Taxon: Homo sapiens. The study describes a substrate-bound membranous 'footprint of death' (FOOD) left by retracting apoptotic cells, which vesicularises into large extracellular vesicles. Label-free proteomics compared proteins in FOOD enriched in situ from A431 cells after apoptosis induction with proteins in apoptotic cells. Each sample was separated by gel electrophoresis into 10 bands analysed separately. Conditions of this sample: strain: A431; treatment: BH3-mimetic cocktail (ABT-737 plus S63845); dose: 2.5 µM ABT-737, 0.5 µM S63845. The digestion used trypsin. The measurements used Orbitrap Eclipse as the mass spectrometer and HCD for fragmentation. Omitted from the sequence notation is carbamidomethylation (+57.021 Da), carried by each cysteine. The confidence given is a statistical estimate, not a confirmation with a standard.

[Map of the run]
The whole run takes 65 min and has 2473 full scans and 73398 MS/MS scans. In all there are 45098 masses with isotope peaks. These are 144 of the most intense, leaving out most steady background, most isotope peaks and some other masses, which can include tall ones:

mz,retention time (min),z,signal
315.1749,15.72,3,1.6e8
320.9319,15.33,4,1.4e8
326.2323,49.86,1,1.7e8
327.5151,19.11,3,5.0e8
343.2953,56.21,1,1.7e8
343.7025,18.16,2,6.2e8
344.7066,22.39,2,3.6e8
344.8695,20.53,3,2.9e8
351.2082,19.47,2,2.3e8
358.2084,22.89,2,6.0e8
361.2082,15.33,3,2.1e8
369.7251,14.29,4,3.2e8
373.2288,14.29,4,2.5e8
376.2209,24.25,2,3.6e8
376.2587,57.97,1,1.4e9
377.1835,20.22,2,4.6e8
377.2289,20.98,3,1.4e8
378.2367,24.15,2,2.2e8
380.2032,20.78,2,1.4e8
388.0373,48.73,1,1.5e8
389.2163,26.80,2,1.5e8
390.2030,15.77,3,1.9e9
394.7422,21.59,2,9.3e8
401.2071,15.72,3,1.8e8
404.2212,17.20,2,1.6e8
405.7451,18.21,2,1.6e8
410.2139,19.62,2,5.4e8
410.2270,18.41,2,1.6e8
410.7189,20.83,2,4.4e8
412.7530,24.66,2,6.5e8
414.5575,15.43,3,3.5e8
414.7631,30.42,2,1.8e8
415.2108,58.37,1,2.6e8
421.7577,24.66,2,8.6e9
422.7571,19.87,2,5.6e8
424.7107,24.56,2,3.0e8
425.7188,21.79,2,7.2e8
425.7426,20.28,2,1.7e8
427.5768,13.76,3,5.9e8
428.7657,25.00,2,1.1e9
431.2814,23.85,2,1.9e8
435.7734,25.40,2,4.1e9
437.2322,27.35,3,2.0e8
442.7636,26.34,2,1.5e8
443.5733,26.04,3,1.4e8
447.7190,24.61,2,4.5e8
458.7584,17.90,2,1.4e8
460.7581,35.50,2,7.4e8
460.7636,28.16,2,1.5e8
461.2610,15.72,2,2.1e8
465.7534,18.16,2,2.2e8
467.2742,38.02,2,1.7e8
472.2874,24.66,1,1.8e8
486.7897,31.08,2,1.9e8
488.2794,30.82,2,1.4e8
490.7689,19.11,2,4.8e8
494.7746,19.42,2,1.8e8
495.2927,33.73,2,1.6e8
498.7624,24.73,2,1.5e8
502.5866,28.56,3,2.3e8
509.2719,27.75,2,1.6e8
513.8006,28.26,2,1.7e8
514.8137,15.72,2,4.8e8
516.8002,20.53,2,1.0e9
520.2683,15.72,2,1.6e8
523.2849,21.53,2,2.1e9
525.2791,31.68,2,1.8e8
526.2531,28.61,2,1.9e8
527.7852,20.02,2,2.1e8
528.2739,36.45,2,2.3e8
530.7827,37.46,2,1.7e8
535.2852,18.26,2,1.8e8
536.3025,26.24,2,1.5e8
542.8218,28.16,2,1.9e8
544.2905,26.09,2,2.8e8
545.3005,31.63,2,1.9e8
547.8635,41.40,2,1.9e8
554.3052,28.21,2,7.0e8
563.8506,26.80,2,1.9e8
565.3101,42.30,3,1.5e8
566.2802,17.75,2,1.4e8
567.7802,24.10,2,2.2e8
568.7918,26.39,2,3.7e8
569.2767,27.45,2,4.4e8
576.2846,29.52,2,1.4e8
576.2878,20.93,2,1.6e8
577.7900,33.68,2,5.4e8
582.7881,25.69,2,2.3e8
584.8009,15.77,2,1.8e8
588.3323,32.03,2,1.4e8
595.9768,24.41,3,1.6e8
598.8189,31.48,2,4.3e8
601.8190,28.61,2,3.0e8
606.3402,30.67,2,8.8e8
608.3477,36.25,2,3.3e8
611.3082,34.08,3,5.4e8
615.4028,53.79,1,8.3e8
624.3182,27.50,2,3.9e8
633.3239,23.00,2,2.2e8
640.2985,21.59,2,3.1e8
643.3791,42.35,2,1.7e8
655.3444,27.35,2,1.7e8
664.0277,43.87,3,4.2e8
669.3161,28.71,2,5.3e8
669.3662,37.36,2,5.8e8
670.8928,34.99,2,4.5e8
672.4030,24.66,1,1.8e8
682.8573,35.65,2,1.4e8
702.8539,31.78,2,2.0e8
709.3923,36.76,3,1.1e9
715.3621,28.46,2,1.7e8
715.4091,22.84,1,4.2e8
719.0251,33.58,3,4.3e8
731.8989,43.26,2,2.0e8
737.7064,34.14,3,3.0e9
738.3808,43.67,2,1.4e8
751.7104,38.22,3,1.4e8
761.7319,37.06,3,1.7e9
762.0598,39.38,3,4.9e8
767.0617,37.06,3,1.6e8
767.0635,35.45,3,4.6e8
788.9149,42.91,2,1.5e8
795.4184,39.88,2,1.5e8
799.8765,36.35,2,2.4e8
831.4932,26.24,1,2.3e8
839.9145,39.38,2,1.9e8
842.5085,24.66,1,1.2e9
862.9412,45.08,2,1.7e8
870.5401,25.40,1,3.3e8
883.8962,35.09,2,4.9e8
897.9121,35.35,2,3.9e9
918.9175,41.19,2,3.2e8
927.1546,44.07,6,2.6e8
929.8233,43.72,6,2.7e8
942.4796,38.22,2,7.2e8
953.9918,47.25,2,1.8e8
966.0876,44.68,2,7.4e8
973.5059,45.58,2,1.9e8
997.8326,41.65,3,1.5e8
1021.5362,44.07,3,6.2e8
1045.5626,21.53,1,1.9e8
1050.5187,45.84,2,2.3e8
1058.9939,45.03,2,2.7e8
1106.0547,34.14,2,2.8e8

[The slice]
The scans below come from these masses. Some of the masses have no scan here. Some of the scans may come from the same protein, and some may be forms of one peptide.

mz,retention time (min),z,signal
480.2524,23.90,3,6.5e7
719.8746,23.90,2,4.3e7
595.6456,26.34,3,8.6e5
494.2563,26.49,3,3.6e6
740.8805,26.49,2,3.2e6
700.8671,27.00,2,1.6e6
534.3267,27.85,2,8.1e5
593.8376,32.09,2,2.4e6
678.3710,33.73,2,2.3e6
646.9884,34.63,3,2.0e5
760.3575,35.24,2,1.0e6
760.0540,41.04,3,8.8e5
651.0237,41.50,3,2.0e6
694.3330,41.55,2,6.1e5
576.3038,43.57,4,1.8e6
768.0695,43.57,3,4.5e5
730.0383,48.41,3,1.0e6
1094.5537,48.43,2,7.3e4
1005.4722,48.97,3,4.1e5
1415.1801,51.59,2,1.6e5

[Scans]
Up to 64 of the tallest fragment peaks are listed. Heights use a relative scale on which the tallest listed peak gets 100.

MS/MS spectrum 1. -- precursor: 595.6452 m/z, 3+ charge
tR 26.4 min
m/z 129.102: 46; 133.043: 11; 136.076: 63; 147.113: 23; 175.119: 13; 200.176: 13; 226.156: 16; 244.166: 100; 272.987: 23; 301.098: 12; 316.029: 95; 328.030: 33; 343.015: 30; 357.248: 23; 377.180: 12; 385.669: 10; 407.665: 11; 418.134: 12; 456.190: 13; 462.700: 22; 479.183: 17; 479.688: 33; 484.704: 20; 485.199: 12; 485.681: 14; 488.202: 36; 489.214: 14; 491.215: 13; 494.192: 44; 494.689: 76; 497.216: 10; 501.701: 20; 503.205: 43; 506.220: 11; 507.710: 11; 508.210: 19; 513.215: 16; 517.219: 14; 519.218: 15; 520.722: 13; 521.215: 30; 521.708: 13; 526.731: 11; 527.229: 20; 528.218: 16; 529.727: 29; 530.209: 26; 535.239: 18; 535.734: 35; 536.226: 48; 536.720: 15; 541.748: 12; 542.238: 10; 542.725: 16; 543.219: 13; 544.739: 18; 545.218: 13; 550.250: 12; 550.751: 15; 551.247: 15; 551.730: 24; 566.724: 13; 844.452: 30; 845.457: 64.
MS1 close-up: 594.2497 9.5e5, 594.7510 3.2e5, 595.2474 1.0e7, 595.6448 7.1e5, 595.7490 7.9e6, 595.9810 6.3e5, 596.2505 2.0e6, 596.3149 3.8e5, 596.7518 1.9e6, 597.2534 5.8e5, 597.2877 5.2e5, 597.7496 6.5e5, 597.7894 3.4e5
Plausible peptides: unknown

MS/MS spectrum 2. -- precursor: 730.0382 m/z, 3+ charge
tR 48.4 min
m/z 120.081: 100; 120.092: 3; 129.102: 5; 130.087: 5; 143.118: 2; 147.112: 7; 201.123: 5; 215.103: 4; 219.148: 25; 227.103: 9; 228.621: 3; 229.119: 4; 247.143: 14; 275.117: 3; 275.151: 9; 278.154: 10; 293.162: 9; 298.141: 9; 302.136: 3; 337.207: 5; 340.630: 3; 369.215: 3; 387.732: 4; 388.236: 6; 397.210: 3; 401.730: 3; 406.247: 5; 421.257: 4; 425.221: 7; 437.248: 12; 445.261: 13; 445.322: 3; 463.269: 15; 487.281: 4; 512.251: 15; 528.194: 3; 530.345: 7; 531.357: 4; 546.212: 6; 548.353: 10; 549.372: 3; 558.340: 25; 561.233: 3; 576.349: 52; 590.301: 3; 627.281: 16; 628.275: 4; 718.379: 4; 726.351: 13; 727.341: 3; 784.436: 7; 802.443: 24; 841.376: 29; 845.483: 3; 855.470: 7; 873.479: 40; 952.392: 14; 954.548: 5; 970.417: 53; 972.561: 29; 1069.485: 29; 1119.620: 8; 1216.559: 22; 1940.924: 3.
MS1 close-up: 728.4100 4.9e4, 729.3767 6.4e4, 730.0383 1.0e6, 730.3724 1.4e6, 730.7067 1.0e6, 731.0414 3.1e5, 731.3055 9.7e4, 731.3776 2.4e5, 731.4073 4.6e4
Plausible peptides: {"[+42.0106]-LHLGIPEAVFVEDVDSFMK": "90%"}
Fragment annotation:
m/z 120.081: 100 "immonium F"; 120.092: 3 "?"; 129.102: 5 "y1-H2O"; 130.087: 5 "y1-NH3"; 143.118: 2 "?"; 147.112: 7 "y1"; 201.123: 5 "internal VE-CO"; 215.103: 4 "internal DV"; 219.148: 25 "internal VF-CO"; 227.103: 9 "internal PE"; 228.621: 3 "?"; 229.119: 4 "internal VE"; 247.143: 14 "internal VF"; 275.117: 3 "?"; 275.151: 9 "b2-H2O"; 278.154: 10 "y2"; 293.162: 9 "b2"; 298.141: 9 "internal PEA"; 302.136: 3 "internal VDS"; 337.207: 5 "b6++"; 340.630: 3 "?"; 369.215: 3 "?"; 387.732: 4 "?"; 388.236: 6 "b3-H2O"; 397.210: 3 "internal GIPE"; 401.730: 3 "b7++"; 406.247: 5 "b3"; 421.257: 4 "internal HLGI"; 425.221: 7 "y3"; 437.248: 12 "b8++"; 445.261: 13 "b4-H2O"; 445.322: 3 "?"; 463.269: 15 "b4"; 487.281: 4 "?"; 512.251: 15 "y4"; 528.194: 3 "?"; 530.345: 7 "?"; 531.357: 4 "?"; 546.212: 6 "?"; 548.353: 10 "a5"; 549.372: 3 "?"; 558.340: 25 "b5-H2O"; 561.233: 3 "?"; 576.349: 52 "b5"; 590.301: 3 "?"; 627.281: 16 "y5"; 628.275: 4 "?"; 718.379: 4 "?"; 726.351: 13 "y6"; 727.341: 3 "?"; 784.436: 7 "b7-H2O"; 802.443: 24 "b7"; 841.376: 29 "y7"; 845.483: 3 "a8"; 855.470: 7 "b8-H2O"; 873.479: 40 "b8"; 952.392: 14 "y8-H2O"; 954.548: 5 "b9-H2O"; 970.417: 53 "y8"; 972.561: 29 "b9"; 1069.485: 29 "y9"; 1119.620: 8 "b10"; 1216.559: 22 "y10"; 1940.924: 3 "?".

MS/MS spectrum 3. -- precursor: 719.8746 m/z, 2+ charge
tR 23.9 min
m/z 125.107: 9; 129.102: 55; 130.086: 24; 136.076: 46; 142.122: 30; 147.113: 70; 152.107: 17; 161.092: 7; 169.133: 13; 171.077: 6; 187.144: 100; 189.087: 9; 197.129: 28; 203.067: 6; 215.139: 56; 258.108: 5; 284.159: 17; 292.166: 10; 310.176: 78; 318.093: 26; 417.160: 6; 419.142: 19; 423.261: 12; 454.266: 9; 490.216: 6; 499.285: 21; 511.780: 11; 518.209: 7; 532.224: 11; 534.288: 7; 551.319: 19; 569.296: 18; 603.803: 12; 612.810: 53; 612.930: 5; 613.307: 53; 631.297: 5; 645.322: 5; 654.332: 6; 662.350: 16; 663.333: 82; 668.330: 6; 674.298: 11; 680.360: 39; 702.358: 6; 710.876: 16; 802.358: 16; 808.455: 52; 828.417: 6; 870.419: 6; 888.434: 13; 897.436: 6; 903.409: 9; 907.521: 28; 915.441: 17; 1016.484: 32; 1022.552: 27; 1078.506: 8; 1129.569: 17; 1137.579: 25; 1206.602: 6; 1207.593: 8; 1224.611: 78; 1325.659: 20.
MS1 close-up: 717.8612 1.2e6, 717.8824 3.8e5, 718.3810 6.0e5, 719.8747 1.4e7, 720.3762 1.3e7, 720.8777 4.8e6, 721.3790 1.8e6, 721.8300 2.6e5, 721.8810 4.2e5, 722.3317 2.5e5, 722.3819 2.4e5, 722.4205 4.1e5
Plausible peptides: {"LTSDDVKEQIYK": "99%"}
Fragment annotation:
m/z 125.107: 9 "?"; 129.102: 55 "y1-H2O"; 130.086: 24 "y1-NH3"; 136.076: 46 "immonium Y"; 142.122: 30 "?"; 147.113: 70 "y1"; 152.107: 17 "?"; 161.092: 7 "internal TS-CO"; 169.133: 13 "?"; 171.077: 6 "internal TS-H2O"; 187.144: 100 "a2"; 189.087: 9 "internal TS"; 197.129: 28 "b2-H2O"; 203.067: 6 "internal SD"; 215.139: 56 "b2"; 258.108: 5 "internal EQ"; 284.159: 17 "b3-H2O"; 292.166: 10 "y2-H2O"; 310.176: 78 "y2"; 318.093: 26 "internal SDD"; 417.160: 6 "internal SDDV"; 419.142: 19 "internal TSDD"; 423.261: 12 "y3"; 454.266: 9 "y7++"; 490.216: 6 "?"; 499.285: 21 "internal KEQI"; 511.780: 11 "y8++"; 518.209: 7 "?"; 532.224: 11 "b5"; 534.288: 7 "y4-NH3"; 551.319: 19 "y4"; 569.296: 18 "y9++"; 603.803: 12 "y10-H2O++"; 612.810: 53 "y10++"; 612.930: 5 "?"; 613.307: 53 "y10++ isotope"; 631.297: 5 "b6"; 645.322: 5 "?"; 654.332: 6 "y11-H2O++"; 662.350: 16 "y5-H2O"; 663.333: 82 "y11++"; 668.330: 6 "?"; 674.298: 11 "?"; 680.360: 39 "y5"; 702.358: 6 "?"; 710.876: 16 "parent-H2O++"; 802.358: 16 "?"; 808.455: 52 "y6"; 828.417: 6 "?"; 870.419: 6 "b8-H2O"; 888.434: 13 "b8"; 897.436: 6 "?"; 903.409: 9 "?"; 907.521: 28 "y7"; 915.441: 17 "?"; 1016.484: 32 "b9"; 1022.552: 27 "y8"; 1078.506: 8 "?"; 1129.569: 17 "b10"; 1137.579: 25 "y9"; 1206.602: 6 "y10-H2O"; 1207.593: 8 "y10-NH3"; 1224.611: 78 "y10"; 1325.659: 20 "y11".

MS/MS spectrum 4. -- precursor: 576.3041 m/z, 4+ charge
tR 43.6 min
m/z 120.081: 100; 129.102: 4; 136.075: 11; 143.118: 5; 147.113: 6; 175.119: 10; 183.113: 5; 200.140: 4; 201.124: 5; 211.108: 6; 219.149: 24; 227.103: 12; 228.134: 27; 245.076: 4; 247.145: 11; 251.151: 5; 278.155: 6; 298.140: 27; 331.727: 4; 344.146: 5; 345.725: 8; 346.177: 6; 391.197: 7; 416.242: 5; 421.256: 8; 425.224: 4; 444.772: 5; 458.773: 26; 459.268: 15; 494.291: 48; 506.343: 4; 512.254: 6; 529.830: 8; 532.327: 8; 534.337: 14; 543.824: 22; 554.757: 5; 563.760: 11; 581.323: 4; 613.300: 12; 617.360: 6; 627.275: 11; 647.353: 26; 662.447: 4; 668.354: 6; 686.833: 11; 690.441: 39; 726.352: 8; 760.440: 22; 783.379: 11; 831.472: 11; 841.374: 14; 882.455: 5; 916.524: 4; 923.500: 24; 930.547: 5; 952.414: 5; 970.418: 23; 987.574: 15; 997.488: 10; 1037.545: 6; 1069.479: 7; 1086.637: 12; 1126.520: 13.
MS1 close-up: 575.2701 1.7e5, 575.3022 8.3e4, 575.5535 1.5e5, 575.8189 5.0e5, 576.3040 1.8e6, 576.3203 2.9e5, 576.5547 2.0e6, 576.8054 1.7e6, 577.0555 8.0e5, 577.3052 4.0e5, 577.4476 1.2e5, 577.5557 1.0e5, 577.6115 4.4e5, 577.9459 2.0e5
Relative to scan 2, this peptide measures about 114.09 Da heavier. Recurring here: scan 2's y2, y3, y4, y5, y6, y7, y8 and y9. Moved by the same mass, divided by the ion's charge: scan 2's b5 to 690.441 (b6 here), b7 to 916.524 (b8 here), b7++ to 458.773 (b8++ here), b8 to 987.574 (b9 here), b8++ to 494.291 (b9++ here).
Plausible peptides: {"RLHLGIPEAVFVEDVDSFMK": "99%"}
Fragment annotation:
m/z 120.081: 100 "immonium F"; 129.102: 4 "y1-H2O"; 136.075: 11 "?"; 143.118: 5 "?"; 147.113: 6 "y1"; 175.119: 10 "?"; 183.113: 5 "?"; 200.140: 4 "?"; 201.124: 5 "?"; 211.108: 6 "?"; 219.149: 24 "internal VF-CO"; 227.103: 12 "internal PE"; 228.134: 27 "?"; 245.076: 4 "internal ED"; 247.145: 11 "internal VF"; 251.151: 5 "internal LH"; 278.155: 6 "y2"; 298.140: 27 "internal PEA"; 331.727: 4 "?"; 344.146: 5 "internal VED"; 345.725: 8 "b6++"; 346.177: 6 "?"; 391.197: 7 "?"; 416.242: 5 "?"; 421.256: 8 "internal LHLG"; 425.224: 4 "y3"; 444.772: 5 "?"; 458.773: 26 "b8++"; 459.268: 15 "?"; 494.291: 48 "b9++"; 506.343: 4 "?"; 512.254: 6 "y4"; 529.830: 8 "?"; 532.327: 8 "?"; 534.337: 14 "?"; 543.824: 22 "b10++"; 554.757: 5 "?"; 563.760: 11 "?"; 581.323: 4 "?"; 613.300: 12 "?"; 617.360: 6 "b11++"; 627.275: 11 "y5"; 647.353: 26 "?"; 662.447: 4 "a6"; 668.354: 6 "?"; 686.833: 11 "?"; 690.441: 39 "b6"; 726.352: 8 "y6"; 760.440: 22 "?"; 783.379: 11 "?"; 831.472: 11 "?"; 841.374: 14 "y7"; 882.455: 5 "?"; 916.524: 4 "b8"; 923.500: 24 "?"; 930.547: 5 "?"; 952.414: 5 "y8-H2O"; 970.418: 23 "y8"; 987.574: 15 "b9"; 997.488: 10 "?"; 1037.545: 6 "?"; 1069.479: 7 "y9"; 1086.637: 12 "b10"; 1126.520: 13 "?".
Apparently also in the isolation window: LNYLDILMR [z=2] - y1 175.119, b2 228.134, b3 391.197, y4 532.327, y5 647.353, y6 760.440, y7 923.500, y8 1037.545

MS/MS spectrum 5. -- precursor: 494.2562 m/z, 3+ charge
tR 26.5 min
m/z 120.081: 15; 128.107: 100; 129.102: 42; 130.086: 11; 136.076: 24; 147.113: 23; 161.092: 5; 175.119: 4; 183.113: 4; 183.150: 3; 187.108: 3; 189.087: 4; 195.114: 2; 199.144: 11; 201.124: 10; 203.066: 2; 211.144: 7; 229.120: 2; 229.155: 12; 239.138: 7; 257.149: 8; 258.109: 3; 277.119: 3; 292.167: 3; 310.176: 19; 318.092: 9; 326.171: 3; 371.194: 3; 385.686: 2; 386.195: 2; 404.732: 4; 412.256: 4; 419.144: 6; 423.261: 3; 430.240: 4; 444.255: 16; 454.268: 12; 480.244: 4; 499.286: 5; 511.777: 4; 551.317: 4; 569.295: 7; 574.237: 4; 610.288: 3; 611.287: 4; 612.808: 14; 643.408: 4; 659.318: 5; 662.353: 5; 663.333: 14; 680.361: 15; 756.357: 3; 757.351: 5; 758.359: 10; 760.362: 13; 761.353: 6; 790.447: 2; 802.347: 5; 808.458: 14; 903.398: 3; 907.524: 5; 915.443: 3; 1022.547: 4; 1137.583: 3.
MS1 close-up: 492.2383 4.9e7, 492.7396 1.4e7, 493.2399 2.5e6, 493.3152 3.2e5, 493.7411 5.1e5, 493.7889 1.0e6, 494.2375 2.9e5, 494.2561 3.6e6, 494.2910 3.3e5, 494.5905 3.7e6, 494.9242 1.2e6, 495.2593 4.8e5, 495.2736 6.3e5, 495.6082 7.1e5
Against scan 3, the neutral mass is about 42.01 Da heavier. The peaks in common include scan 3's y7, y7++, y8, y8++, y9, y9++, y10++ and y11++. Shifted by that mass: that scan's b2 to 257.149, b5 to 574.237.
Plausible peptides: {"[+42.0106]-LTSDDVKEQIYK": "85%"}
Fragment annotation:
m/z 120.081: 15 "?"; 128.107: 100 "a1"; 129.102: 42 "y1-H2O"; 130.086: 11 "y1-NH3"; 136.076: 24 "immonium Y"; 147.113: 23 "y1"; 161.092: 5 "internal TS-CO"; 175.119: 4 "?"; 183.113: 4 "?"; 183.150: 3 "?"; 187.108: 3 "?"; 189.087: 4 "internal TS"; 195.114: 2 "?"; 199.144: 11 "?"; 201.124: 10 "?"; 203.066: 2 "internal SD"; 211.144: 7 "?"; 229.120: 2 "?"; 229.155: 12 "a2"; 239.138: 7 "b2-H2O"; 257.149: 8 "b2"; 258.109: 3 "internal EQ"; 277.119: 3 "?"; 292.167: 3 "y2-H2O"; 310.176: 19 "y2"; 318.092: 9 "internal SDD"; 326.171: 3 "b3-H2O"; 371.194: 3 "internal EQI"; 385.686: 2 "?"; 386.195: 2 "?"; 404.732: 4 "y6++"; 412.256: 4 "?"; 419.144: 6 "internal TSDD"; 423.261: 3 "y3"; 430.240: 4 "?"; 444.255: 16 "?"; 454.268: 12 "y7++"; 480.244: 4 "?"; 499.286: 5 "internal KEQI"; 511.777: 4 "y8++"; 551.317: 4 "y4"; 569.295: 7 "y9++"; 574.237: 4 "b5"; 610.288: 3 "?"; 611.287: 4 "?"; 612.808: 14 "y10++"; 643.408: 4 "?"; 659.318: 5 "b11-NH3++"; 662.353: 5 "y5-H2O"; 663.333: 14 "y11++"; 680.361: 15 "y5"; 756.357: 3 "?"; 757.351: 5 "?"; 758.359: 10 "?"; 760.362: 13 "?"; 761.353: 6 "?"; 790.447: 2 "y6-H2O"; 802.347: 5 "?"; 808.458: 14 "y6"; 903.398: 3 "?"; 907.524: 5 "y7"; 915.443: 3 "?"; 1022.547: 4 "y8"; 1137.583: 3 "y9".

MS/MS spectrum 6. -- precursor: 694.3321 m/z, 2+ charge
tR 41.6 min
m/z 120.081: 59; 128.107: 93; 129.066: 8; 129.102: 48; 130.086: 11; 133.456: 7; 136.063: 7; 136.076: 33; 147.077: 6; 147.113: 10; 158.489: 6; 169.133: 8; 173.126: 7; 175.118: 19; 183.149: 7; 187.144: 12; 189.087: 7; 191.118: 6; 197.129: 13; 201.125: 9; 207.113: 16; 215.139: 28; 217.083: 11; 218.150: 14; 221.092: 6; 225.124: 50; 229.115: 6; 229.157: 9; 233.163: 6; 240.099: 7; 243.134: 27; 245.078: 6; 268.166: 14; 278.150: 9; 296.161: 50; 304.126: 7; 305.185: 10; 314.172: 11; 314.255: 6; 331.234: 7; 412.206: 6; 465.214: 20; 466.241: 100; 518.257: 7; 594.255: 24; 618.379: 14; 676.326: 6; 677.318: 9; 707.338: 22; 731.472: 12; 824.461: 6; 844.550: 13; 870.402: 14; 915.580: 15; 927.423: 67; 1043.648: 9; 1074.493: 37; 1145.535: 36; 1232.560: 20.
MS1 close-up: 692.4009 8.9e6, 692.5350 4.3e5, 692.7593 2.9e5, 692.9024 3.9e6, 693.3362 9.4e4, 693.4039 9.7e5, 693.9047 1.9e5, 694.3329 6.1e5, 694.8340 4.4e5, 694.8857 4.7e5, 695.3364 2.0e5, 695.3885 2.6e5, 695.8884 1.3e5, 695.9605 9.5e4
Plausible peptides: {"[+42.0106]-ISAFGYLECSAK": "85%"}
Fragment annotation:
m/z 120.081: 59 "immonium F"; 128.107: 93 "a1"; 129.066: 8 "?"; 129.102: 48 "y1-H2O"; 130.086: 11 "y1-NH3"; 133.456: 7 "?"; 136.063: 7 "?"; 136.076: 33 "immonium Y"; 147.077: 6 "?"; 147.113: 10 "y1"; 158.489: 6 "?"; 169.133: 8 "?"; 173.126: 7 "?"; 175.118: 19 "?"; 183.149: 7 "?"; 187.144: 12 "?"; 189.087: 7 "?"; 191.118: 6 "?"; 197.129: 13 "?"; 201.125: 9 "y2-NH3"; 207.113: 16 "?"; 215.139: 28 "a2"; 217.083: 11 "?"; 218.150: 14 "y2"; 221.092: 6 "internal GY"; 225.124: 50 "b2-H2O"; 229.115: 6 "?"; 229.157: 9 "?"; 233.163: 6 "?"; 240.099: 7 "?"; 243.134: 27 "b2"; 245.078: 6 "?"; 268.166: 14 "?"; 278.150: 9 "?"; 296.161: 50 "b3-H2O"; 304.126: 7 "?"; 305.185: 10 "y3"; 314.172: 11 "b3"; 314.255: 6 "?"; 331.234: 7 "?"; 412.206: 6 "?"; 465.214: 20 "y4"; 466.241: 100 "?"; 518.257: 7 "b5"; 594.255: 24 "y5"; 618.379: 14 "?"; 676.326: 6 "?"; 677.318: 9 "?"; 707.338: 22 "y6"; 731.472: 12 "?"; 824.461: 6 "?"; 844.550: 13 "?"; 870.402: 14 "y7"; 915.580: 15 "?"; 927.423: 67 "y8"; 1043.648: 9 "?"; 1074.493: 37 "y9"; 1145.535: 36 "y10"; 1232.560: 20 "y11".

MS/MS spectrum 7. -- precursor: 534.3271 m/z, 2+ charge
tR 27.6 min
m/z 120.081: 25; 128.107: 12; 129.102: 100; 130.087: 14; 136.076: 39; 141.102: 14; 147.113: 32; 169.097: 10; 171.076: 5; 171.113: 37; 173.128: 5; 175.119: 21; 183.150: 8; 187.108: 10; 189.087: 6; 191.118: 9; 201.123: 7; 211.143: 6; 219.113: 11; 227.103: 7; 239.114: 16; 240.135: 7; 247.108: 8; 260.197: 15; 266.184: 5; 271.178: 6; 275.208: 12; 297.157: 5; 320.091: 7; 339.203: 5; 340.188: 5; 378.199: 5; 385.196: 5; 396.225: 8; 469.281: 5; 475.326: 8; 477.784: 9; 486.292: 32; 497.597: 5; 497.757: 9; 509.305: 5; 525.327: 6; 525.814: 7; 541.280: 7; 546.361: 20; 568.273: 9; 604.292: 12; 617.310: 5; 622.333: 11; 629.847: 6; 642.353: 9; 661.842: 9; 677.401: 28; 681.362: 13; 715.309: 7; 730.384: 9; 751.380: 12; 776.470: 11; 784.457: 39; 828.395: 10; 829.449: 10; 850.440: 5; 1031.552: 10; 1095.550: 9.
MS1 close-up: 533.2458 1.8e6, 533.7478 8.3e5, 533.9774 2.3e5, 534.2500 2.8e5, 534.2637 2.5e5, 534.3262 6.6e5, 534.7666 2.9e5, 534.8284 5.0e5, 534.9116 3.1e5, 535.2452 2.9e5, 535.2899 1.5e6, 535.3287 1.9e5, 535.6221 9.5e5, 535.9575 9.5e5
Plausible peptides: {"[+42.0106]-LKGQIPEIK": "75%", "LK[+42.0106]GQIPEIK": "15%"}
Fragment annotation for the first candidate:
m/z 120.081: 25 "?"; 128.107: 12 "a1"; 129.102: 100 "y1-H2O"; 130.087: 14 "y1-NH3"; 136.076: 39 "?"; 141.102: 14 "?"; 147.113: 32 "y1"; 169.097: 10 "?"; 171.076: 5 "?"; 171.113: 37 "?"; 173.128: 5 "?"; 175.119: 21 "?"; 183.150: 8 "?"; 187.108: 10 "?"; 189.087: 6 "?"; 191.118: 9 "?"; 201.123: 7 "?"; 211.143: 6 "?"; 219.113: 11 "?"; 227.103: 7 "?"; 239.114: 16 "?"; 240.135: 7 "?"; 247.108: 8 "?"; 260.197: 15 "y2"; 266.184: 5 "b2-H2O"; 271.178: 6 "?"; 275.208: 12 "?"; 297.157: 5 "?"; 320.091: 7 "?"; 339.203: 5 "internal QIP"; 340.188: 5 "internal IPE"; 378.199: 5 "?"; 385.196: 5 "?"; 396.225: 8 "internal GQIP"; 469.281: 5 "b4"; 475.326: 8 "?"; 477.784: 9 "?"; 486.292: 32 "y4"; 497.597: 5 "?"; 497.757: 9 "?"; 509.305: 5 "?"; 525.327: 6 "?"; 525.814: 7 "parent-NH3++"; 541.280: 7 "?"; 546.361: 20 "?"; 568.273: 9 "?"; 604.292: 12 "?"; 617.310: 5 "?"; 622.333: 11 "?"; 629.847: 6 "?"; 642.353: 9 "?"; 661.842: 9 "?"; 677.401: 28 "?"; 681.362: 13 "?"; 715.309: 7 "?"; 730.384: 9 "?"; 751.380: 12 "?"; 776.470: 11 "?"; 784.457: 39 "y7"; 828.395: 10 "?"; 829.449: 10 "?"; 850.440: 5 "?"; 1031.552: 10 "?"; 1095.550: 9 "?".

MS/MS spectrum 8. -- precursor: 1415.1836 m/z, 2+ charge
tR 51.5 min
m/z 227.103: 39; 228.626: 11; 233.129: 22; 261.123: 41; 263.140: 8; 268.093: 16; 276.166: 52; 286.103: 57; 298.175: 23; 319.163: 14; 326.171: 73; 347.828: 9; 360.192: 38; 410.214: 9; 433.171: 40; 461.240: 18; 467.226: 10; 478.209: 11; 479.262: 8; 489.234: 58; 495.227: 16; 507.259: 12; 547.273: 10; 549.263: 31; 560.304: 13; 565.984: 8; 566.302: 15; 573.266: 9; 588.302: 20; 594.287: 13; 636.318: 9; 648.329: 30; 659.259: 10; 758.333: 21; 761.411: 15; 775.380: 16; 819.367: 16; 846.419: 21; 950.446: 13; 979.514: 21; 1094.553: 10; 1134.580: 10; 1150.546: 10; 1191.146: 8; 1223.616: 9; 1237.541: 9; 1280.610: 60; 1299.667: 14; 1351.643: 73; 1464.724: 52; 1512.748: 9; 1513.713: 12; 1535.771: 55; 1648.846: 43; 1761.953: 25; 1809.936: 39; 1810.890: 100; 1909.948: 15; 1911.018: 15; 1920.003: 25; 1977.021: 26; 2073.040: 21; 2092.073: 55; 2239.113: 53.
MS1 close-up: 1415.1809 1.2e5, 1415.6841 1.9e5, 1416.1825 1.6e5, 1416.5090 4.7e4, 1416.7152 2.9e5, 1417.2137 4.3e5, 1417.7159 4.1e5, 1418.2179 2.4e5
Plausible peptides: {"[+42.0106]-DQFPEVYVPTVFENYIADIEVDGK": "40%"}
Fragment annotation:
m/z 227.103: 39 "?"; 228.626: 11 "?"; 233.129: 22 "?"; 261.123: 41 "?"; 263.140: 8 "?"; 268.093: 16 "b2-H2O"; 276.166: 52 "?"; 286.103: 57 "b2"; 298.175: 23 "?"; 319.163: 14 "y3"; 326.171: 73 "?"; 347.828: 9 "?"; 360.192: 38 "?"; 410.214: 9 "?"; 433.171: 40 "b3"; 461.240: 18 "?"; 467.226: 10 "?"; 478.209: 11 "?"; 479.262: 8 "?"; 489.234: 58 "?"; 495.227: 16 "?"; 507.259: 12 "?"; 547.273: 10 "y5"; 549.263: 31 "?"; 560.304: 13 "?"; 565.984: 8 "?"; 566.302: 15 "?"; 573.266: 9 "?"; 588.302: 20 "?"; 594.287: 13 "?"; 636.318: 9 "?"; 648.329: 30 "?"; 659.259: 10 "b5"; 758.333: 21 "b6"; 761.411: 15 "?"; 775.380: 16 "y7"; 819.367: 16 "?"; 846.419: 21 "y8"; 950.446: 13 "?"; 979.514: 21 "?"; 1094.553: 10 "?"; 1134.580: 10 "?"; 1150.546: 10 "?"; 1191.146: 8 "?"; 1223.616: 9 "?"; 1237.541: 9 "?"; 1280.610: 60 "?"; 1299.667: 14 "?"; 1351.643: 73 "?"; 1464.724: 52 "b12"; 1512.748: 9 "?"; 1513.713: 12 "?"; 1535.771: 55 "?"; 1648.846: 43 "?"; 1761.953: 25 "?"; 1809.936: 39 "?"; 1810.890: 100 "?"; 1909.948: 15 "?"; 1911.018: 15 "?"; 1920.003: 25 "?"; 1977.021: 26 "?"; 2073.040: 21 "?"; 2092.073: 55 "?"; 2239.113: 53 "?".

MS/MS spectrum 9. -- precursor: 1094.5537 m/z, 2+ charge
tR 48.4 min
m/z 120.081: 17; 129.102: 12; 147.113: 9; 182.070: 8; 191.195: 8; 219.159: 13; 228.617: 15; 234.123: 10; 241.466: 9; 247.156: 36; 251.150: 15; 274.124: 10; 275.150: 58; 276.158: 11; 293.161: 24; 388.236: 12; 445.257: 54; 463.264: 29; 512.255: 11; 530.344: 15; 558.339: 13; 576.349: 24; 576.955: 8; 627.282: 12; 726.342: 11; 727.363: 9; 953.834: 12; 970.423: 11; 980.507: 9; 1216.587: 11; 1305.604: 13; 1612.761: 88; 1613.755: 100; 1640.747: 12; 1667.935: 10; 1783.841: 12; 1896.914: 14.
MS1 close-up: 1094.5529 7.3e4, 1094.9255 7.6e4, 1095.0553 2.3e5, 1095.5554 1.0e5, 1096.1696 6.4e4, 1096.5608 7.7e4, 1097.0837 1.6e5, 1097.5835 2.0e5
Same neutral mass and time as scan 2, whose b2, b4, b5, y4, y5, y6 and y8 are here too. So it is probably the same peptide, although on its own this scan gives no match.
Plausible peptides: no peptide assigned

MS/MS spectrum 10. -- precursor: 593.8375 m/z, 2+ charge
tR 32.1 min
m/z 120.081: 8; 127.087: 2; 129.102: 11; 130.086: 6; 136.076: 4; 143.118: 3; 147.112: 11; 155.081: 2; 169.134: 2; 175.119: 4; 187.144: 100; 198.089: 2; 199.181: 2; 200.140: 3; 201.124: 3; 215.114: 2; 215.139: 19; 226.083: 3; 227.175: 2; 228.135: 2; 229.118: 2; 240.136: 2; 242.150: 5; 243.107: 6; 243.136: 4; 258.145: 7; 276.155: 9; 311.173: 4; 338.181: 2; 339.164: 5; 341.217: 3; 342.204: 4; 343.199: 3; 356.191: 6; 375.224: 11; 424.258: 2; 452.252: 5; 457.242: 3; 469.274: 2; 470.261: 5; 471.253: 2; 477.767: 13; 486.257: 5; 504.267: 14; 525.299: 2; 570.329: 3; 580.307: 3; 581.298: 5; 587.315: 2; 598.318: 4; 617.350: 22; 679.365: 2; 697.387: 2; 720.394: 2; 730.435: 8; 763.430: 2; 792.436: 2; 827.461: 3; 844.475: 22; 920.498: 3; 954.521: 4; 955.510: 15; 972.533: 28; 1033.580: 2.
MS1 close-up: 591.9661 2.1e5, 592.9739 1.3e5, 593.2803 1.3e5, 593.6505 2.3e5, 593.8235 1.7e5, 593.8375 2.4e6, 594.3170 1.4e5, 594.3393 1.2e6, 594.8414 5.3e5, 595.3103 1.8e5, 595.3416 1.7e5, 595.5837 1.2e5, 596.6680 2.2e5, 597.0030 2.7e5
Plausible peptides: {"TLQNILEVEK": "99%"}
Fragment annotation:
m/z 120.081: 8 "?"; 127.087: 2 "?"; 129.102: 11 "y1-H2O"; 130.086: 6 "y1-NH3"; 136.076: 4 "?"; 143.118: 3 "?"; 147.112: 11 "y1"; 155.081: 2 "?"; 169.134: 2 "?"; 175.119: 4 "?"; 187.144: 100 "a2"; 198.089: 2 "?"; 199.181: 2 "internal IL-CO"; 200.140: 3 "internal NI-CO"; 201.124: 3 "internal EV-CO"; 215.114: 2 "internal QN-CO"; 215.139: 19 "b2"; 226.083: 3 "?"; 227.175: 2 "internal IL"; 228.135: 2 "internal NI"; 229.118: 2 "internal EV"; 240.136: 2 "?"; 242.150: 5 "internal LQ"; 243.107: 6 "internal QN"; 243.136: 4 "internal LE"; 258.145: 7 "y2-H2O"; 276.155: 9 "y2"; 311.173: 4 "?"; 338.181: 2 "?"; 339.164: 5 "?"; 341.217: 3 "internal NIL"; 342.204: 4 "internal LEV"; 343.199: 3 "b3"; 356.191: 6 "internal LQN"; 375.224: 11 "y3"; 424.258: 2 "?"; 452.252: 5 "?"; 457.242: 3 "b4"; 469.274: 2 "internal LQNI"; 470.261: 5 "internal NILE"; 471.253: 2 "?"; 477.767: 13 "y8-H2O++"; 486.257: 5 "y4-H2O"; 504.267: 14 "y4"; 525.299: 2 "?"; 570.329: 3 "b5"; 580.307: 3 "?"; 581.298: 5 "?"; 587.315: 2 "?"; 598.318: 4 "?"; 617.350: 22 "y5"; 679.365: 2 "?"; 697.387: 2 "?"; 720.394: 2 "?"; 730.435: 8 "y6"; 763.430: 2 "?"; 792.436: 2 "?"; 827.461: 3 "y7-NH3"; 844.475: 22 "y7"; 920.498: 3 "?"; 954.521: 4 "y8-H2O"; 955.510: 15 "y8-NH3"; 972.533: 28 "y8"; 1033.580: 2 "?".

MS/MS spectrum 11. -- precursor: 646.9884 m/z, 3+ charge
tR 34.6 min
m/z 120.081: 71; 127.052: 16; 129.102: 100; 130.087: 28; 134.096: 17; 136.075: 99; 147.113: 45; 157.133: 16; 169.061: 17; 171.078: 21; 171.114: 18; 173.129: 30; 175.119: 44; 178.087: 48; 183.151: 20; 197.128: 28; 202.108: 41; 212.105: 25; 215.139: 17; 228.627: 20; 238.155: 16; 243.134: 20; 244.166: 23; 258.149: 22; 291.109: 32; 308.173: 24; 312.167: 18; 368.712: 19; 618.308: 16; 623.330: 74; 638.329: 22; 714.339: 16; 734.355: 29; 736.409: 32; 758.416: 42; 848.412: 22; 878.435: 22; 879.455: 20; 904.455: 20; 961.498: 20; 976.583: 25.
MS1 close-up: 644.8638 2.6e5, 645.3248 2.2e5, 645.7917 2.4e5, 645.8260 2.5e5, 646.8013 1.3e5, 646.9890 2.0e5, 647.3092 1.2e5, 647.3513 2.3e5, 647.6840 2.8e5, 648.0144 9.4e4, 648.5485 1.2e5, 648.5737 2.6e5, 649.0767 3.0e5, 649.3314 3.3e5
Plausible peptides: not identified

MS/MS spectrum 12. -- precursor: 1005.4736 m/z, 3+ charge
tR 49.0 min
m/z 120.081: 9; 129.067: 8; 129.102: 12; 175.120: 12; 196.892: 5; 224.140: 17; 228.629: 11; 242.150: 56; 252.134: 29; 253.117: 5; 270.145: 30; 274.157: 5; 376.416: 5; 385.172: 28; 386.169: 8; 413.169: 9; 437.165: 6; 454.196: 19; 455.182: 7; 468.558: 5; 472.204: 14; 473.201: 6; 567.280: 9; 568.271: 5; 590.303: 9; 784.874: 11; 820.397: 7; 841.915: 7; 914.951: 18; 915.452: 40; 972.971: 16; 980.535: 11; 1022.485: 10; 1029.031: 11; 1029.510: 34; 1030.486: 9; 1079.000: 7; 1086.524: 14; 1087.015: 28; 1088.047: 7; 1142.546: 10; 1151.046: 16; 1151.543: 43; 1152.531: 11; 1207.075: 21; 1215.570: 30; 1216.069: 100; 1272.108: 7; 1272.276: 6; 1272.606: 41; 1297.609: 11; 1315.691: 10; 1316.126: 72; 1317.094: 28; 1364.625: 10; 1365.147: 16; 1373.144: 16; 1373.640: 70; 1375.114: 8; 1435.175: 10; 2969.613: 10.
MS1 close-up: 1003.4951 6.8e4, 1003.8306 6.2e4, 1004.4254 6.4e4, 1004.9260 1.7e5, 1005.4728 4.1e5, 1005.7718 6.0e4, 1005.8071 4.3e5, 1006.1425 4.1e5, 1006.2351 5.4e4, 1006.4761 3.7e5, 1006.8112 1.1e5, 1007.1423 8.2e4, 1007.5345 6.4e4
Plausible peptides: {"[+42.0106]-NLDSLEEDLDFLRDQFTTTEVNMAR": "75%"}
Fragment annotation:
m/z 120.081: 9 "immonium F"; 129.067: 8 "a1"; 129.102: 12 "?"; 175.120: 12 "y1"; 196.892: 5 "?"; 224.140: 17 "?"; 228.629: 11 "?"; 242.150: 56 "a2"; 252.134: 29 "b2-H2O"; 253.117: 5 "b2-NH3"; 270.145: 30 "b2"; 274.157: 5 "?"; 376.416: 5 "?"; 385.172: 28 "b3"; 386.169: 8 "?"; 413.169: 9 "?"; 437.165: 6 "?"; 454.196: 19 "b4-H2O"; 455.182: 7 "b4-NH3"; 468.558: 5 "?"; 472.204: 14 "b4"; 473.201: 6 "?"; 567.280: 9 "b5-H2O"; 568.271: 5 "b5-NH3"; 590.303: 9 "y5"; 784.874: 11 "y13++"; 820.397: 7 "y7"; 841.915: 7 "?"; 914.951: 18 "y15++"; 915.452: 40 "y15++ isotope"; 972.971: 16 "?"; 980.535: 11 "?"; 1022.485: 10 "y9"; 1029.031: 11 "?"; 1029.510: 34 "?"; 1030.486: 9 "?"; 1079.000: 7 "?"; 1086.524: 14 "y18++"; 1087.015: 28 "?"; 1088.047: 7 "?"; 1142.546: 10 "y19-NH3++"; 1151.046: 16 "y19++"; 1151.543: 43 "y10-H2O"; 1152.531: 11 "y10-NH3"; 1207.075: 21 "?"; 1215.570: 30 "y20++"; 1216.069: 100 "?"; 1272.108: 7 "y21++"; 1272.276: 6 "?"; 1272.606: 41 "?"; 1297.609: 11 "y11"; 1315.691: 10 "?"; 1316.126: 72 "?"; 1317.094: 28 "?"; 1364.625: 10 "y23-NH3++"; 1365.147: 16 "?"; 1373.144: 16 "y23++"; 1373.640: 70 "?"; 1375.114: 8 "?"; 1435.175: 10 "?"; 2969.613: 10 "?".

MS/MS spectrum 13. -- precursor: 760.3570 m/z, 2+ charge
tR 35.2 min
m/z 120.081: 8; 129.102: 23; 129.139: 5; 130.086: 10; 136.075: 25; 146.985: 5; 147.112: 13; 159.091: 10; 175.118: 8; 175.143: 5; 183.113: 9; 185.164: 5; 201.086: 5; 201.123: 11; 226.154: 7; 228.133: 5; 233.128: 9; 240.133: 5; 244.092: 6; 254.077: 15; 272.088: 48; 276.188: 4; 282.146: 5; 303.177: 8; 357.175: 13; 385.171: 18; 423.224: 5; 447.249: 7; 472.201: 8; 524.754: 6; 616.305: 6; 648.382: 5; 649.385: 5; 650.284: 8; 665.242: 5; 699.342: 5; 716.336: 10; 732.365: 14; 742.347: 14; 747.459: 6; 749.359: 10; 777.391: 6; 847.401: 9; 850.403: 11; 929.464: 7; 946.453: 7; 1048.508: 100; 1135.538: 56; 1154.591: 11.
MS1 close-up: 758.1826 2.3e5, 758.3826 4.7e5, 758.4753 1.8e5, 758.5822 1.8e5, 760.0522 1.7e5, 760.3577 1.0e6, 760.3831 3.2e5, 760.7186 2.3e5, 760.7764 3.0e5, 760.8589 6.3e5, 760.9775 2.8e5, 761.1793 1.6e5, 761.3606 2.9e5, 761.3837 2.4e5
Plausible peptides: {"[+42.0106]-NDLSPTTVMSEGAR": "75%"}
Fragment annotation:
m/z 120.081: 8 "?"; 129.102: 23 "?"; 129.139: 5 "?"; 130.086: 10 "?"; 136.075: 25 "?"; 146.985: 5 "?"; 147.112: 13 "?"; 159.091: 10 "?"; 175.118: 8 "y1"; 175.143: 5 "?"; 183.113: 9 "internal LS-H2O"; 185.164: 5 "?"; 201.086: 5 "?"; 201.123: 11 "internal LS"; 226.154: 7 "?"; 228.133: 5 "?"; 233.128: 9 "?"; 240.133: 5 "?"; 244.092: 6 "a2"; 254.077: 15 "b2-H2O"; 272.088: 48 "b2"; 276.188: 4 "?"; 282.146: 5 "?"; 303.177: 8 "y3"; 357.175: 13 "a3"; 385.171: 18 "b3"; 423.224: 5 "?"; 447.249: 7 "?"; 472.201: 8 "b4"; 524.754: 6 "y10++"; 616.305: 6 "y12-NH3++"; 648.382: 5 "?"; 649.385: 5 "?"; 650.284: 8 "y6"; 665.242: 5 "?"; 699.342: 5 "?"; 716.336: 10 "?"; 732.365: 14 "?"; 742.347: 14 "?"; 747.459: 6 "?"; 749.359: 10 "y7"; 777.391: 6 "?"; 847.401: 9 "?"; 850.403: 11 "y8"; 929.464: 7 "?"; 946.453: 7 "?"; 1048.508: 100 "y10"; 1135.538: 56 "y11"; 1154.591: 11 "?".

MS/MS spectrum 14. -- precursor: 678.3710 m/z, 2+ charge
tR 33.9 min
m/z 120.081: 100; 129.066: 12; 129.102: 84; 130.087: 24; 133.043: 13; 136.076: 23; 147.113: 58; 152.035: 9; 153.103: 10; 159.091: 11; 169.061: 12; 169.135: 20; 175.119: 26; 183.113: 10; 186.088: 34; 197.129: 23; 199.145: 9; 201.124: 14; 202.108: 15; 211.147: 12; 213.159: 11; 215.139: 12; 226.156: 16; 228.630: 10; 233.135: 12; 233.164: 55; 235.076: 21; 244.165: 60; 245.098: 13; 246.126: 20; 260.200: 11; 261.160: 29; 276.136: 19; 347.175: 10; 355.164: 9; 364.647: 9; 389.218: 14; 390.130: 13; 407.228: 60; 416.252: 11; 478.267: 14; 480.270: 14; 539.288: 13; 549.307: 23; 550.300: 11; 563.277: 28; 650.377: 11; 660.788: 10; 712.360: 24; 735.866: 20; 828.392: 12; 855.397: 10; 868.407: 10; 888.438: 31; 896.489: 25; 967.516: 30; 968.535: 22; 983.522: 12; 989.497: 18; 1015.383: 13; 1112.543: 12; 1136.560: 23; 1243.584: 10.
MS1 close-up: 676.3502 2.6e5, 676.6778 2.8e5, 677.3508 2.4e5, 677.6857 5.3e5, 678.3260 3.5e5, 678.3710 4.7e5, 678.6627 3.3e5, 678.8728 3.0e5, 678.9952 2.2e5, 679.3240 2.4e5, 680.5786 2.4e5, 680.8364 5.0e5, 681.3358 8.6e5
Plausible peptides: {"IFQAALYAAPYK": "98%"}
Fragment annotation:
m/z 120.081: 100 "immonium F"; 129.066: 12 "?"; 129.102: 84 "y1-H2O"; 130.087: 24 "y1-NH3"; 133.043: 13 "?"; 136.076: 23 "immonium Y"; 147.113: 58 "y1"; 152.035: 9 "?"; 153.103: 10 "?"; 159.091: 11 "?"; 169.061: 12 "?"; 169.135: 20 "?"; 175.119: 26 "?"; 183.113: 10 "?"; 186.088: 34 "?"; 197.129: 23 "?"; 199.145: 9 "?"; 201.124: 14 "?"; 202.108: 15 "?"; 211.147: 12 "?"; 213.159: 11 "?"; 215.139: 12 "?"; 226.156: 16 "?"; 228.630: 10 "?"; 233.135: 12 "?"; 233.164: 55 "a2"; 235.076: 21 "?"; 244.165: 60 "?"; 245.098: 13 "?"; 246.126: 20 "?"; 260.200: 11 "?"; 261.160: 29 "b2"; 276.136: 19 "?"; 347.175: 10 "?"; 355.164: 9 "?"; 364.647: 9 "?"; 389.218: 14 "b3"; 390.130: 13 "?"; 407.228: 60 "y3"; 416.252: 11 "?"; 478.267: 14 "y4"; 480.270: 14 "?"; 539.288: 13 "?"; 549.307: 23 "y5"; 550.300: 11 "?"; 563.277: 28 "?"; 650.377: 11 "?"; 660.788: 10 "?"; 712.360: 24 "y6"; 735.866: 20 "?"; 828.392: 12 "?"; 855.397: 10 "?"; 868.407: 10 "?"; 888.438: 31 "?"; 896.489: 25 "y8"; 967.516: 30 "y9"; 968.535: 22 "?"; 983.522: 12 "?"; 989.497: 18 "?"; 1015.383: 13 "?"; 1112.543: 12 "?"; 1136.560: 23 "?"; 1243.584: 10 "?".

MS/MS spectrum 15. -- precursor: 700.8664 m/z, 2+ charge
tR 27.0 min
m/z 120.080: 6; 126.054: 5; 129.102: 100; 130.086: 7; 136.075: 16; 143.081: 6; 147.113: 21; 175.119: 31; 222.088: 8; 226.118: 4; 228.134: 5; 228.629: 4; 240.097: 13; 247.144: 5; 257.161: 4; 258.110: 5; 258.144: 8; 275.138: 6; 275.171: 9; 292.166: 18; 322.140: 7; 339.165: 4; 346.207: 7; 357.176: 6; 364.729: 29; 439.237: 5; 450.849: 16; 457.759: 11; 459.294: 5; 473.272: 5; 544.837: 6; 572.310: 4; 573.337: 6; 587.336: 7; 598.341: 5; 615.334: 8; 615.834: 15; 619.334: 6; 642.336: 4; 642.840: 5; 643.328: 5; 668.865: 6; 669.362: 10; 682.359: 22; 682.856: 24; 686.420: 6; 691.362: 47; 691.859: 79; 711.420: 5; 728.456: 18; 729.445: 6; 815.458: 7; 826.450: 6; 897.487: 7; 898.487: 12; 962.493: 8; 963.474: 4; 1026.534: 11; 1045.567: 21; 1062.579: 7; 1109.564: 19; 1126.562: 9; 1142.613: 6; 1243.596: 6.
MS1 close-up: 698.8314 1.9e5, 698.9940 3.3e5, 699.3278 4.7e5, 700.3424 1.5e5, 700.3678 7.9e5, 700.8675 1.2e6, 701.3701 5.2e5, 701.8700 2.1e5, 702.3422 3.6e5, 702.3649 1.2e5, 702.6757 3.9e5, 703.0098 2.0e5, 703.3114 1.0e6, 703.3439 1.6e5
Plausible peptides: {"YKFM[+15.9949]ELNLAQK": "99%"}
Fragment annotation:
m/z 120.080: 6 "immonium F"; 126.054: 5 "?"; 129.102: 100 "y1-H2O"; 130.086: 7 "y1-NH3"; 136.075: 16 "immonium Y"; 143.081: 6 "?"; 147.113: 21 "y1"; 175.119: 31 "?"; 222.088: 8 "?"; 226.118: 4 "?"; 228.134: 5 "?"; 228.629: 4 "?"; 240.097: 13 "?"; 247.144: 5 "?"; 257.161: 4 "y2-H2O"; 258.110: 5 "?"; 258.144: 8 "y2-NH3"; 275.138: 6 "b2-NH3"; 275.171: 9 "y2"; 292.166: 18 "b2"; 322.140: 7 "?"; 339.165: 4 "internal ELN-H2O"; 346.207: 7 "y3"; 357.176: 6 "internal ELN"; 364.729: 29 "?"; 439.237: 5 "b3"; 450.849: 16 "?"; 457.759: 11 "?"; 459.294: 5 "y4"; 473.272: 5 "?"; 544.837: 6 "?"; 572.310: 4 "?"; 573.337: 6 "y5"; 587.336: 7 "y10-CH4SO++"; 598.341: 5 "?"; 615.334: 8 "?"; 615.834: 15 "?"; 619.334: 6 "y10++"; 642.336: 4 "?"; 642.840: 5 "?"; 643.328: 5 "?"; 668.865: 6 "parent-CH4SO++"; 669.362: 10 "parent-CH4SO++ isotope"; 682.359: 22 "?"; 682.856: 24 "?"; 686.420: 6 "y6"; 691.362: 47 "?"; 691.859: 79 "parent-H2O++"; 711.420: 5 "?"; 728.456: 18 "?"; 729.445: 6 "?"; 815.458: 7 "y7"; 826.450: 6 "?"; 897.487: 7 "?"; 898.487: 12 "?"; 962.493: 8 "y8"; 963.474: 4 "?"; 1026.534: 11 "?"; 1045.567: 21 "y9-CH4SO"; 1062.579: 7 "?"; 1109.564: 19 "y9"; 1126.562: 9 "b9"; 1142.613: 6 "?"; 1243.596: 6 "?".

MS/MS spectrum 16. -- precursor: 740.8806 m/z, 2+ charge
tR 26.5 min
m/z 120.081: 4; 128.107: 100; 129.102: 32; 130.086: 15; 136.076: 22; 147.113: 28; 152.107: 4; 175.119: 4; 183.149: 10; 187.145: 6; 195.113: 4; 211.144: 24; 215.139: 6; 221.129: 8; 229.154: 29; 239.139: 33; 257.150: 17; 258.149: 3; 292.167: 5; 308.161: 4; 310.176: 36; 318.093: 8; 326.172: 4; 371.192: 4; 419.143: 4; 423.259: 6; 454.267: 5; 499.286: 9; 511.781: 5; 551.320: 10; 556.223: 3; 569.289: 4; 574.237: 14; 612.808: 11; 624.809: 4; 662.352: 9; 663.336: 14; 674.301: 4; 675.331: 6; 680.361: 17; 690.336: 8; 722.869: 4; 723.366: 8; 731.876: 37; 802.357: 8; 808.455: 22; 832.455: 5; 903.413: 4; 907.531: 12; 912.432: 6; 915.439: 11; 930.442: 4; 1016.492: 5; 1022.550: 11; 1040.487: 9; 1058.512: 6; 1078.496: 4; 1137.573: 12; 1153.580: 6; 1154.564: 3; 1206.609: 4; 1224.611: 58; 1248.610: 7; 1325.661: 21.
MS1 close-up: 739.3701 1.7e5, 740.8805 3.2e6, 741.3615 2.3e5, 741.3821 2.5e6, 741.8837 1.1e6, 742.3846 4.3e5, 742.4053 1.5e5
The same neutral mass as scan 5, in a different charge state and at about the same time. Shared peaks include that scan's y7, y7++, y8, y8++, y9, y9++, y10++ and y11++.
Plausible peptides: {"[+42.0106]-LTSDDVKEQIYK": "85%"}
Fragment annotation:
m/z 120.081: 4 "?"; 128.107: 100 "a1"; 129.102: 32 "y1-H2O"; 130.086: 15 "y1-NH3"; 136.076: 22 "immonium Y"; 147.113: 28 "y1"; 152.107: 4 "?"; 175.119: 4 "?"; 183.149: 10 "?"; 187.145: 6 "?"; 195.113: 4 "?"; 211.144: 24 "?"; 215.139: 6 "?"; 221.129: 8 "?"; 229.154: 29 "a2"; 239.139: 33 "b2-H2O"; 257.150: 17 "b2"; 258.149: 3 "?"; 292.167: 5 "y2-H2O"; 308.161: 4 "?"; 310.176: 36 "y2"; 318.093: 8 "internal SDD"; 326.172: 4 "b3-H2O"; 371.192: 4 "internal EQI"; 419.143: 4 "internal TSDD"; 423.259: 6 "y3"; 454.267: 5 "y7++"; 499.286: 9 "internal KEQI"; 511.781: 5 "y8++"; 551.320: 10 "y4"; 556.223: 3 "b5-H2O"; 569.289: 4 "y9++"; 574.237: 14 "b5"; 612.808: 11 "y10++"; 624.809: 4 "?"; 662.352: 9 "y5-H2O"; 663.336: 14 "y11++"; 674.301: 4 "?"; 675.331: 6 "?"; 680.361: 17 "y5"; 690.336: 8 "?"; 722.869: 4 "?"; 723.366: 8 "?"; 731.876: 37 "parent-H2O++"; 802.357: 8 "?"; 808.455: 22 "y6"; 832.455: 5 "?"; 903.413: 4 "?"; 907.531: 12 "y7"; 912.432: 6 "b8-H2O"; 915.439: 11 "?"; 930.442: 4 "b8"; 1016.492: 5 "?"; 1022.550: 11 "y8"; 1040.487: 9 "b9-H2O"; 1058.512: 6 "b9"; 1078.496: 4 "?"; 1137.573: 12 "y9"; 1153.580: 6 "b10-H2O"; 1154.564: 3 "b10-NH3"; 1206.609: 4 "y10-H2O"; 1224.611: 58 "y10"; 1248.610: 7 "?"; 1325.661: 21 "y11".

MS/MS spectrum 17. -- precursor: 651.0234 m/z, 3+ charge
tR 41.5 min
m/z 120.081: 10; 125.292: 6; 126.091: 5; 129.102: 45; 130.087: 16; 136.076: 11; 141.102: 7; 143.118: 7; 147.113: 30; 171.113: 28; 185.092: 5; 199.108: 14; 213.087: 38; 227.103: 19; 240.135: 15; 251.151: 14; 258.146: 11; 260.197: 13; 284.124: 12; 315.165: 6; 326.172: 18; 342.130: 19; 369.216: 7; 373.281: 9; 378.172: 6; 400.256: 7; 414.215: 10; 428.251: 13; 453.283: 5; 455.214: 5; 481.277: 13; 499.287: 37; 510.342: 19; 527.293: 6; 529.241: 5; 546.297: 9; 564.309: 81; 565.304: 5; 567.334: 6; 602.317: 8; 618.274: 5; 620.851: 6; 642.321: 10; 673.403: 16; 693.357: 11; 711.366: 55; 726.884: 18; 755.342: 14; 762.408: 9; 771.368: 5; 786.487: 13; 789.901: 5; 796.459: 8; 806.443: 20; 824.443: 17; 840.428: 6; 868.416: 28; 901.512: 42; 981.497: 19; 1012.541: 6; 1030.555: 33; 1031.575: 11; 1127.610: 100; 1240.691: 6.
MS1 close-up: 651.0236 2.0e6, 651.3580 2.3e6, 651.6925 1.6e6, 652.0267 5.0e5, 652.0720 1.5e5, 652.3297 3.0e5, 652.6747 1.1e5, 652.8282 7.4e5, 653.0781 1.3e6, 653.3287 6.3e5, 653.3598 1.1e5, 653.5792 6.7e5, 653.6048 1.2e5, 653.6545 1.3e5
Plausible peptides: {"[+42.0106]-SKGLAPDLPEDLYHLIK": "90%"}
Fragment annotation:
m/z 120.081: 10 "?"; 125.292: 6 "?"; 126.091: 5 "?"; 129.102: 45 "y1-H2O"; 130.087: 16 "y1-NH3"; 136.076: 11 "immonium Y"; 141.102: 7 "?"; 143.118: 7 "internal GL-CO"; 147.113: 30 "y1"; 171.113: 28 "internal GL"; 185.092: 5 "internal PD-CO"; 199.108: 14 "internal PE-CO"; 213.087: 38 "internal PD"; 227.103: 19 "internal PE"; 240.135: 15 "b2-H2O"; 251.151: 14 "internal HL"; 258.146: 11 "b2"; 260.197: 13 "y2"; 284.124: 12 "internal APD"; 315.165: 6 "b3"; 326.172: 18 "internal PDL"; 342.130: 19 "internal PED"; 369.216: 7 "?"; 373.281: 9 "y3"; 378.172: 6 "?"; 400.256: 7 "a4"; 414.215: 10 "internal LYH"; 428.251: 13 "b4"; 453.283: 5 "?"; 455.214: 5 "internal DLPE"; 481.277: 13 "b5-H2O"; 499.287: 37 "b5"; 510.342: 19 "y4"; 527.293: 6 "?"; 529.241: 5 "internal DLYH"; 546.297: 9 "?"; 564.309: 81 "y9++"; 565.304: 5 "?"; 567.334: 6 "?"; 602.317: 8 "?"; 618.274: 5 "internal PEDLY"; 620.851: 6 "y10++"; 642.321: 10 "?"; 673.403: 16 "y5"; 693.357: 11 "b7-H2O"; 711.366: 55 "b7"; 726.884: 18 "y12++"; 755.342: 14 "?"; 762.408: 9 "y13++"; 771.368: 5 "?"; 786.487: 13 "y6"; 789.901: 5 "b14++"; 796.459: 8 "a8"; 806.443: 20 "b8-H2O"; 824.443: 17 "b8"; 840.428: 6 "?"; 868.416: 28 "?"; 901.512: 42 "y7"; 981.497: 19 "?"; 1012.541: 6 "y8-H2O"; 1030.555: 33 "y8"; 1031.575: 11 "?"; 1127.610: 100 "y9"; 1240.691: 6 "y10".

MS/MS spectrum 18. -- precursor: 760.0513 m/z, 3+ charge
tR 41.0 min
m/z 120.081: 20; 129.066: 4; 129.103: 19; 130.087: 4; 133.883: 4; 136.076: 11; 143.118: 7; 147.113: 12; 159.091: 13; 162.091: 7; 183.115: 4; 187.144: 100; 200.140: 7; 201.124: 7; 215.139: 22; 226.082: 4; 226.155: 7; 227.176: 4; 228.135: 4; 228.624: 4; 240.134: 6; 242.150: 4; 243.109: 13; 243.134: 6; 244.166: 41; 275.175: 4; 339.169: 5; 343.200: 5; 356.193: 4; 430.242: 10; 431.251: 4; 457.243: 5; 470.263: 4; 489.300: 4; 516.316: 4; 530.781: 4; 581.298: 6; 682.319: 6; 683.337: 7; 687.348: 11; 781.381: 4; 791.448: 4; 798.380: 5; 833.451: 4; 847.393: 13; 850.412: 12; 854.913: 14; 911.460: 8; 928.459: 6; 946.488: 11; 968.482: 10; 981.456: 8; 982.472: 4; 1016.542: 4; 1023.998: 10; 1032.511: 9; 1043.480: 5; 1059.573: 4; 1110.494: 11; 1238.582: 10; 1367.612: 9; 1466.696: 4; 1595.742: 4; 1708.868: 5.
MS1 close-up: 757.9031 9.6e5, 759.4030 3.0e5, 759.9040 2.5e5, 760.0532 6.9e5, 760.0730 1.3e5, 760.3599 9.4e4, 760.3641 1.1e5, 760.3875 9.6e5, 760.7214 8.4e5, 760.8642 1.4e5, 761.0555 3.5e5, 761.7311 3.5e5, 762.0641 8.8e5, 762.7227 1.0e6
Against scan 10, this peptide measures about 1091.47 Da heavier. Recurring here: that scan's b2, b3, b4 and y1. Shifted by that mass: scan 10's y2 to 1367.612 (y11 here), y3 to 1466.696 (y12 here), y4 to 1595.742 (y13 here).
Plausible peptides: {"TLQNILEVEKEMYGAEWPK": "99%"}
Fragment annotation:
m/z 120.081: 20 "?"; 129.066: 4 "internal GA"; 129.103: 19 "y1-H2O"; 130.087: 4 "y1-NH3"; 133.883: 4 "?"; 136.076: 11 "immonium Y"; 143.118: 7 "?"; 147.113: 12 "y1"; 159.091: 13 "immonium W"; 162.091: 7 "?"; 183.115: 4 "?"; 187.144: 100 "a2"; 200.140: 7 "internal NI-CO"; 201.124: 7 "?"; 215.139: 22 "b2"; 226.082: 4 "?"; 226.155: 7 "y2-H2O"; 227.176: 4 "internal IL"; 228.135: 4 "internal NI"; 228.624: 4 "?"; 240.134: 6 "?"; 242.150: 4 "internal LQ"; 243.109: 13 "internal QN"; 243.134: 6 "internal LE"; 244.166: 41 "y2"; 275.175: 4 "?"; 339.169: 5 "?"; 343.200: 5 "b3"; 356.193: 4 "internal LQN"; 430.242: 10 "y3"; 431.251: 4 "?"; 457.243: 5 "b4"; 470.263: 4 "internal NILE"; 489.300: 4 "?"; 516.316: 4 "?"; 530.781: 4 "?"; 581.298: 6 "?"; 682.319: 6 "?"; 683.337: 7 "?"; 687.348: 11 "y6"; 781.381: 4 "?"; 791.448: 4 "?"; 798.380: 5 "y13++"; 833.451: 4 "?"; 847.393: 13 "?"; 850.412: 12 "y7"; 854.913: 14 "y14++"; 911.460: 8 "y15++"; 928.459: 6 "?"; 946.488: 11 "?"; 968.482: 10 "y16++"; 981.456: 8 "y8"; 982.472: 4 "?"; 1016.542: 4 "?"; 1023.998: 10 "y17-NH3++"; 1032.511: 9 "y17++"; 1043.480: 5 "?"; 1059.573: 4 "?"; 1110.494: 11 "y9"; 1238.582: 10 "y10"; 1367.612: 9 "y11"; 1466.696: 4 "y12"; 1595.742: 4 "y13"; 1708.868: 5 "?".

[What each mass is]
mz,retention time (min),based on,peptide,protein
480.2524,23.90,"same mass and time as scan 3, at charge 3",LTSDDVKEQIYK,RPS13
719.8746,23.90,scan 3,LTSDDVKEQIYK,RPS13
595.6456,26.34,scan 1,unlabelled,-
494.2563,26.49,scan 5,[+42.0106]-LTSDDVKEQIYK,RPS13
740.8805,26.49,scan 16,[+42.0106]-LTSDDVKEQIYK,RPS13
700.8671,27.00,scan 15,YKFM[+15.9949]ELNLAQK,VBP1
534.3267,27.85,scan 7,[+42.0106]-LKGQIPEIK (site uncertain),VBP1
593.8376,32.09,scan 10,TLQNILEVEK,GLTP
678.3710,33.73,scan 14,IFQAALYAAPYK,GLTP
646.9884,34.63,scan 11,unlabelled,-
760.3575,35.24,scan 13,[+42.0106]-NDLSPTTVMSEGAR (uncertain),"BLVRB, if the peptide is right"
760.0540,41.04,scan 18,TLQNILEVEKEMYGAEWPK,GLTP
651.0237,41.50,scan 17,[+42.0106]-SKGLAPDLPEDLYHLIK,RPS13
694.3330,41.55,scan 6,[+42.0106]-ISAFGYLECSAK,RHOC
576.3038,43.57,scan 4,RLHLGIPEAVFVEDVDSFMK,VBP1
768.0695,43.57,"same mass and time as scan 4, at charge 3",RLHLGIPEAVFVEDVDSFMK,VBP1
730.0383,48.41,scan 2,[+42.0106]-LHLGIPEAVFVEDVDSFMK,VBP1
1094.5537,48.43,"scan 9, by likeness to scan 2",[+42.0106]-LHLGIPEAVFVEDVDSFMK,VBP1
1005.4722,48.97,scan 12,[+42.0106]-NLDSLEEDLDFLRDQFTTTEVNMAR (uncertain),"VBP1, if the peptide is right"
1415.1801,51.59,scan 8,[+42.0106]-DQFPEVYVPTVFENYIADIEVDGK (only a guess),"RHOC, if the peptide is right"

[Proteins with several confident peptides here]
- Scans 2, 4, 7 and 15: 4 peptides of Prefoldin subunit 3 (VBP1, P61758). These scans cover residues 20-39, 60-70 and 74-82 of its 197 residues. Scan 12 may belong here too.
- Scans 3, 5, 16 and 17: 2 peptides of Small ribosomal subunit protein uS15 (RPS13, P62277). These scans cover residues 28-39 and 77-93 of its 151 residues.
- Scans 10, 14 and 18: 3 peptides of Glycolipid transfer protein (GLTP, Q9NZD2). These scans cover residues 69-87 and 147-158 of its 209 residues.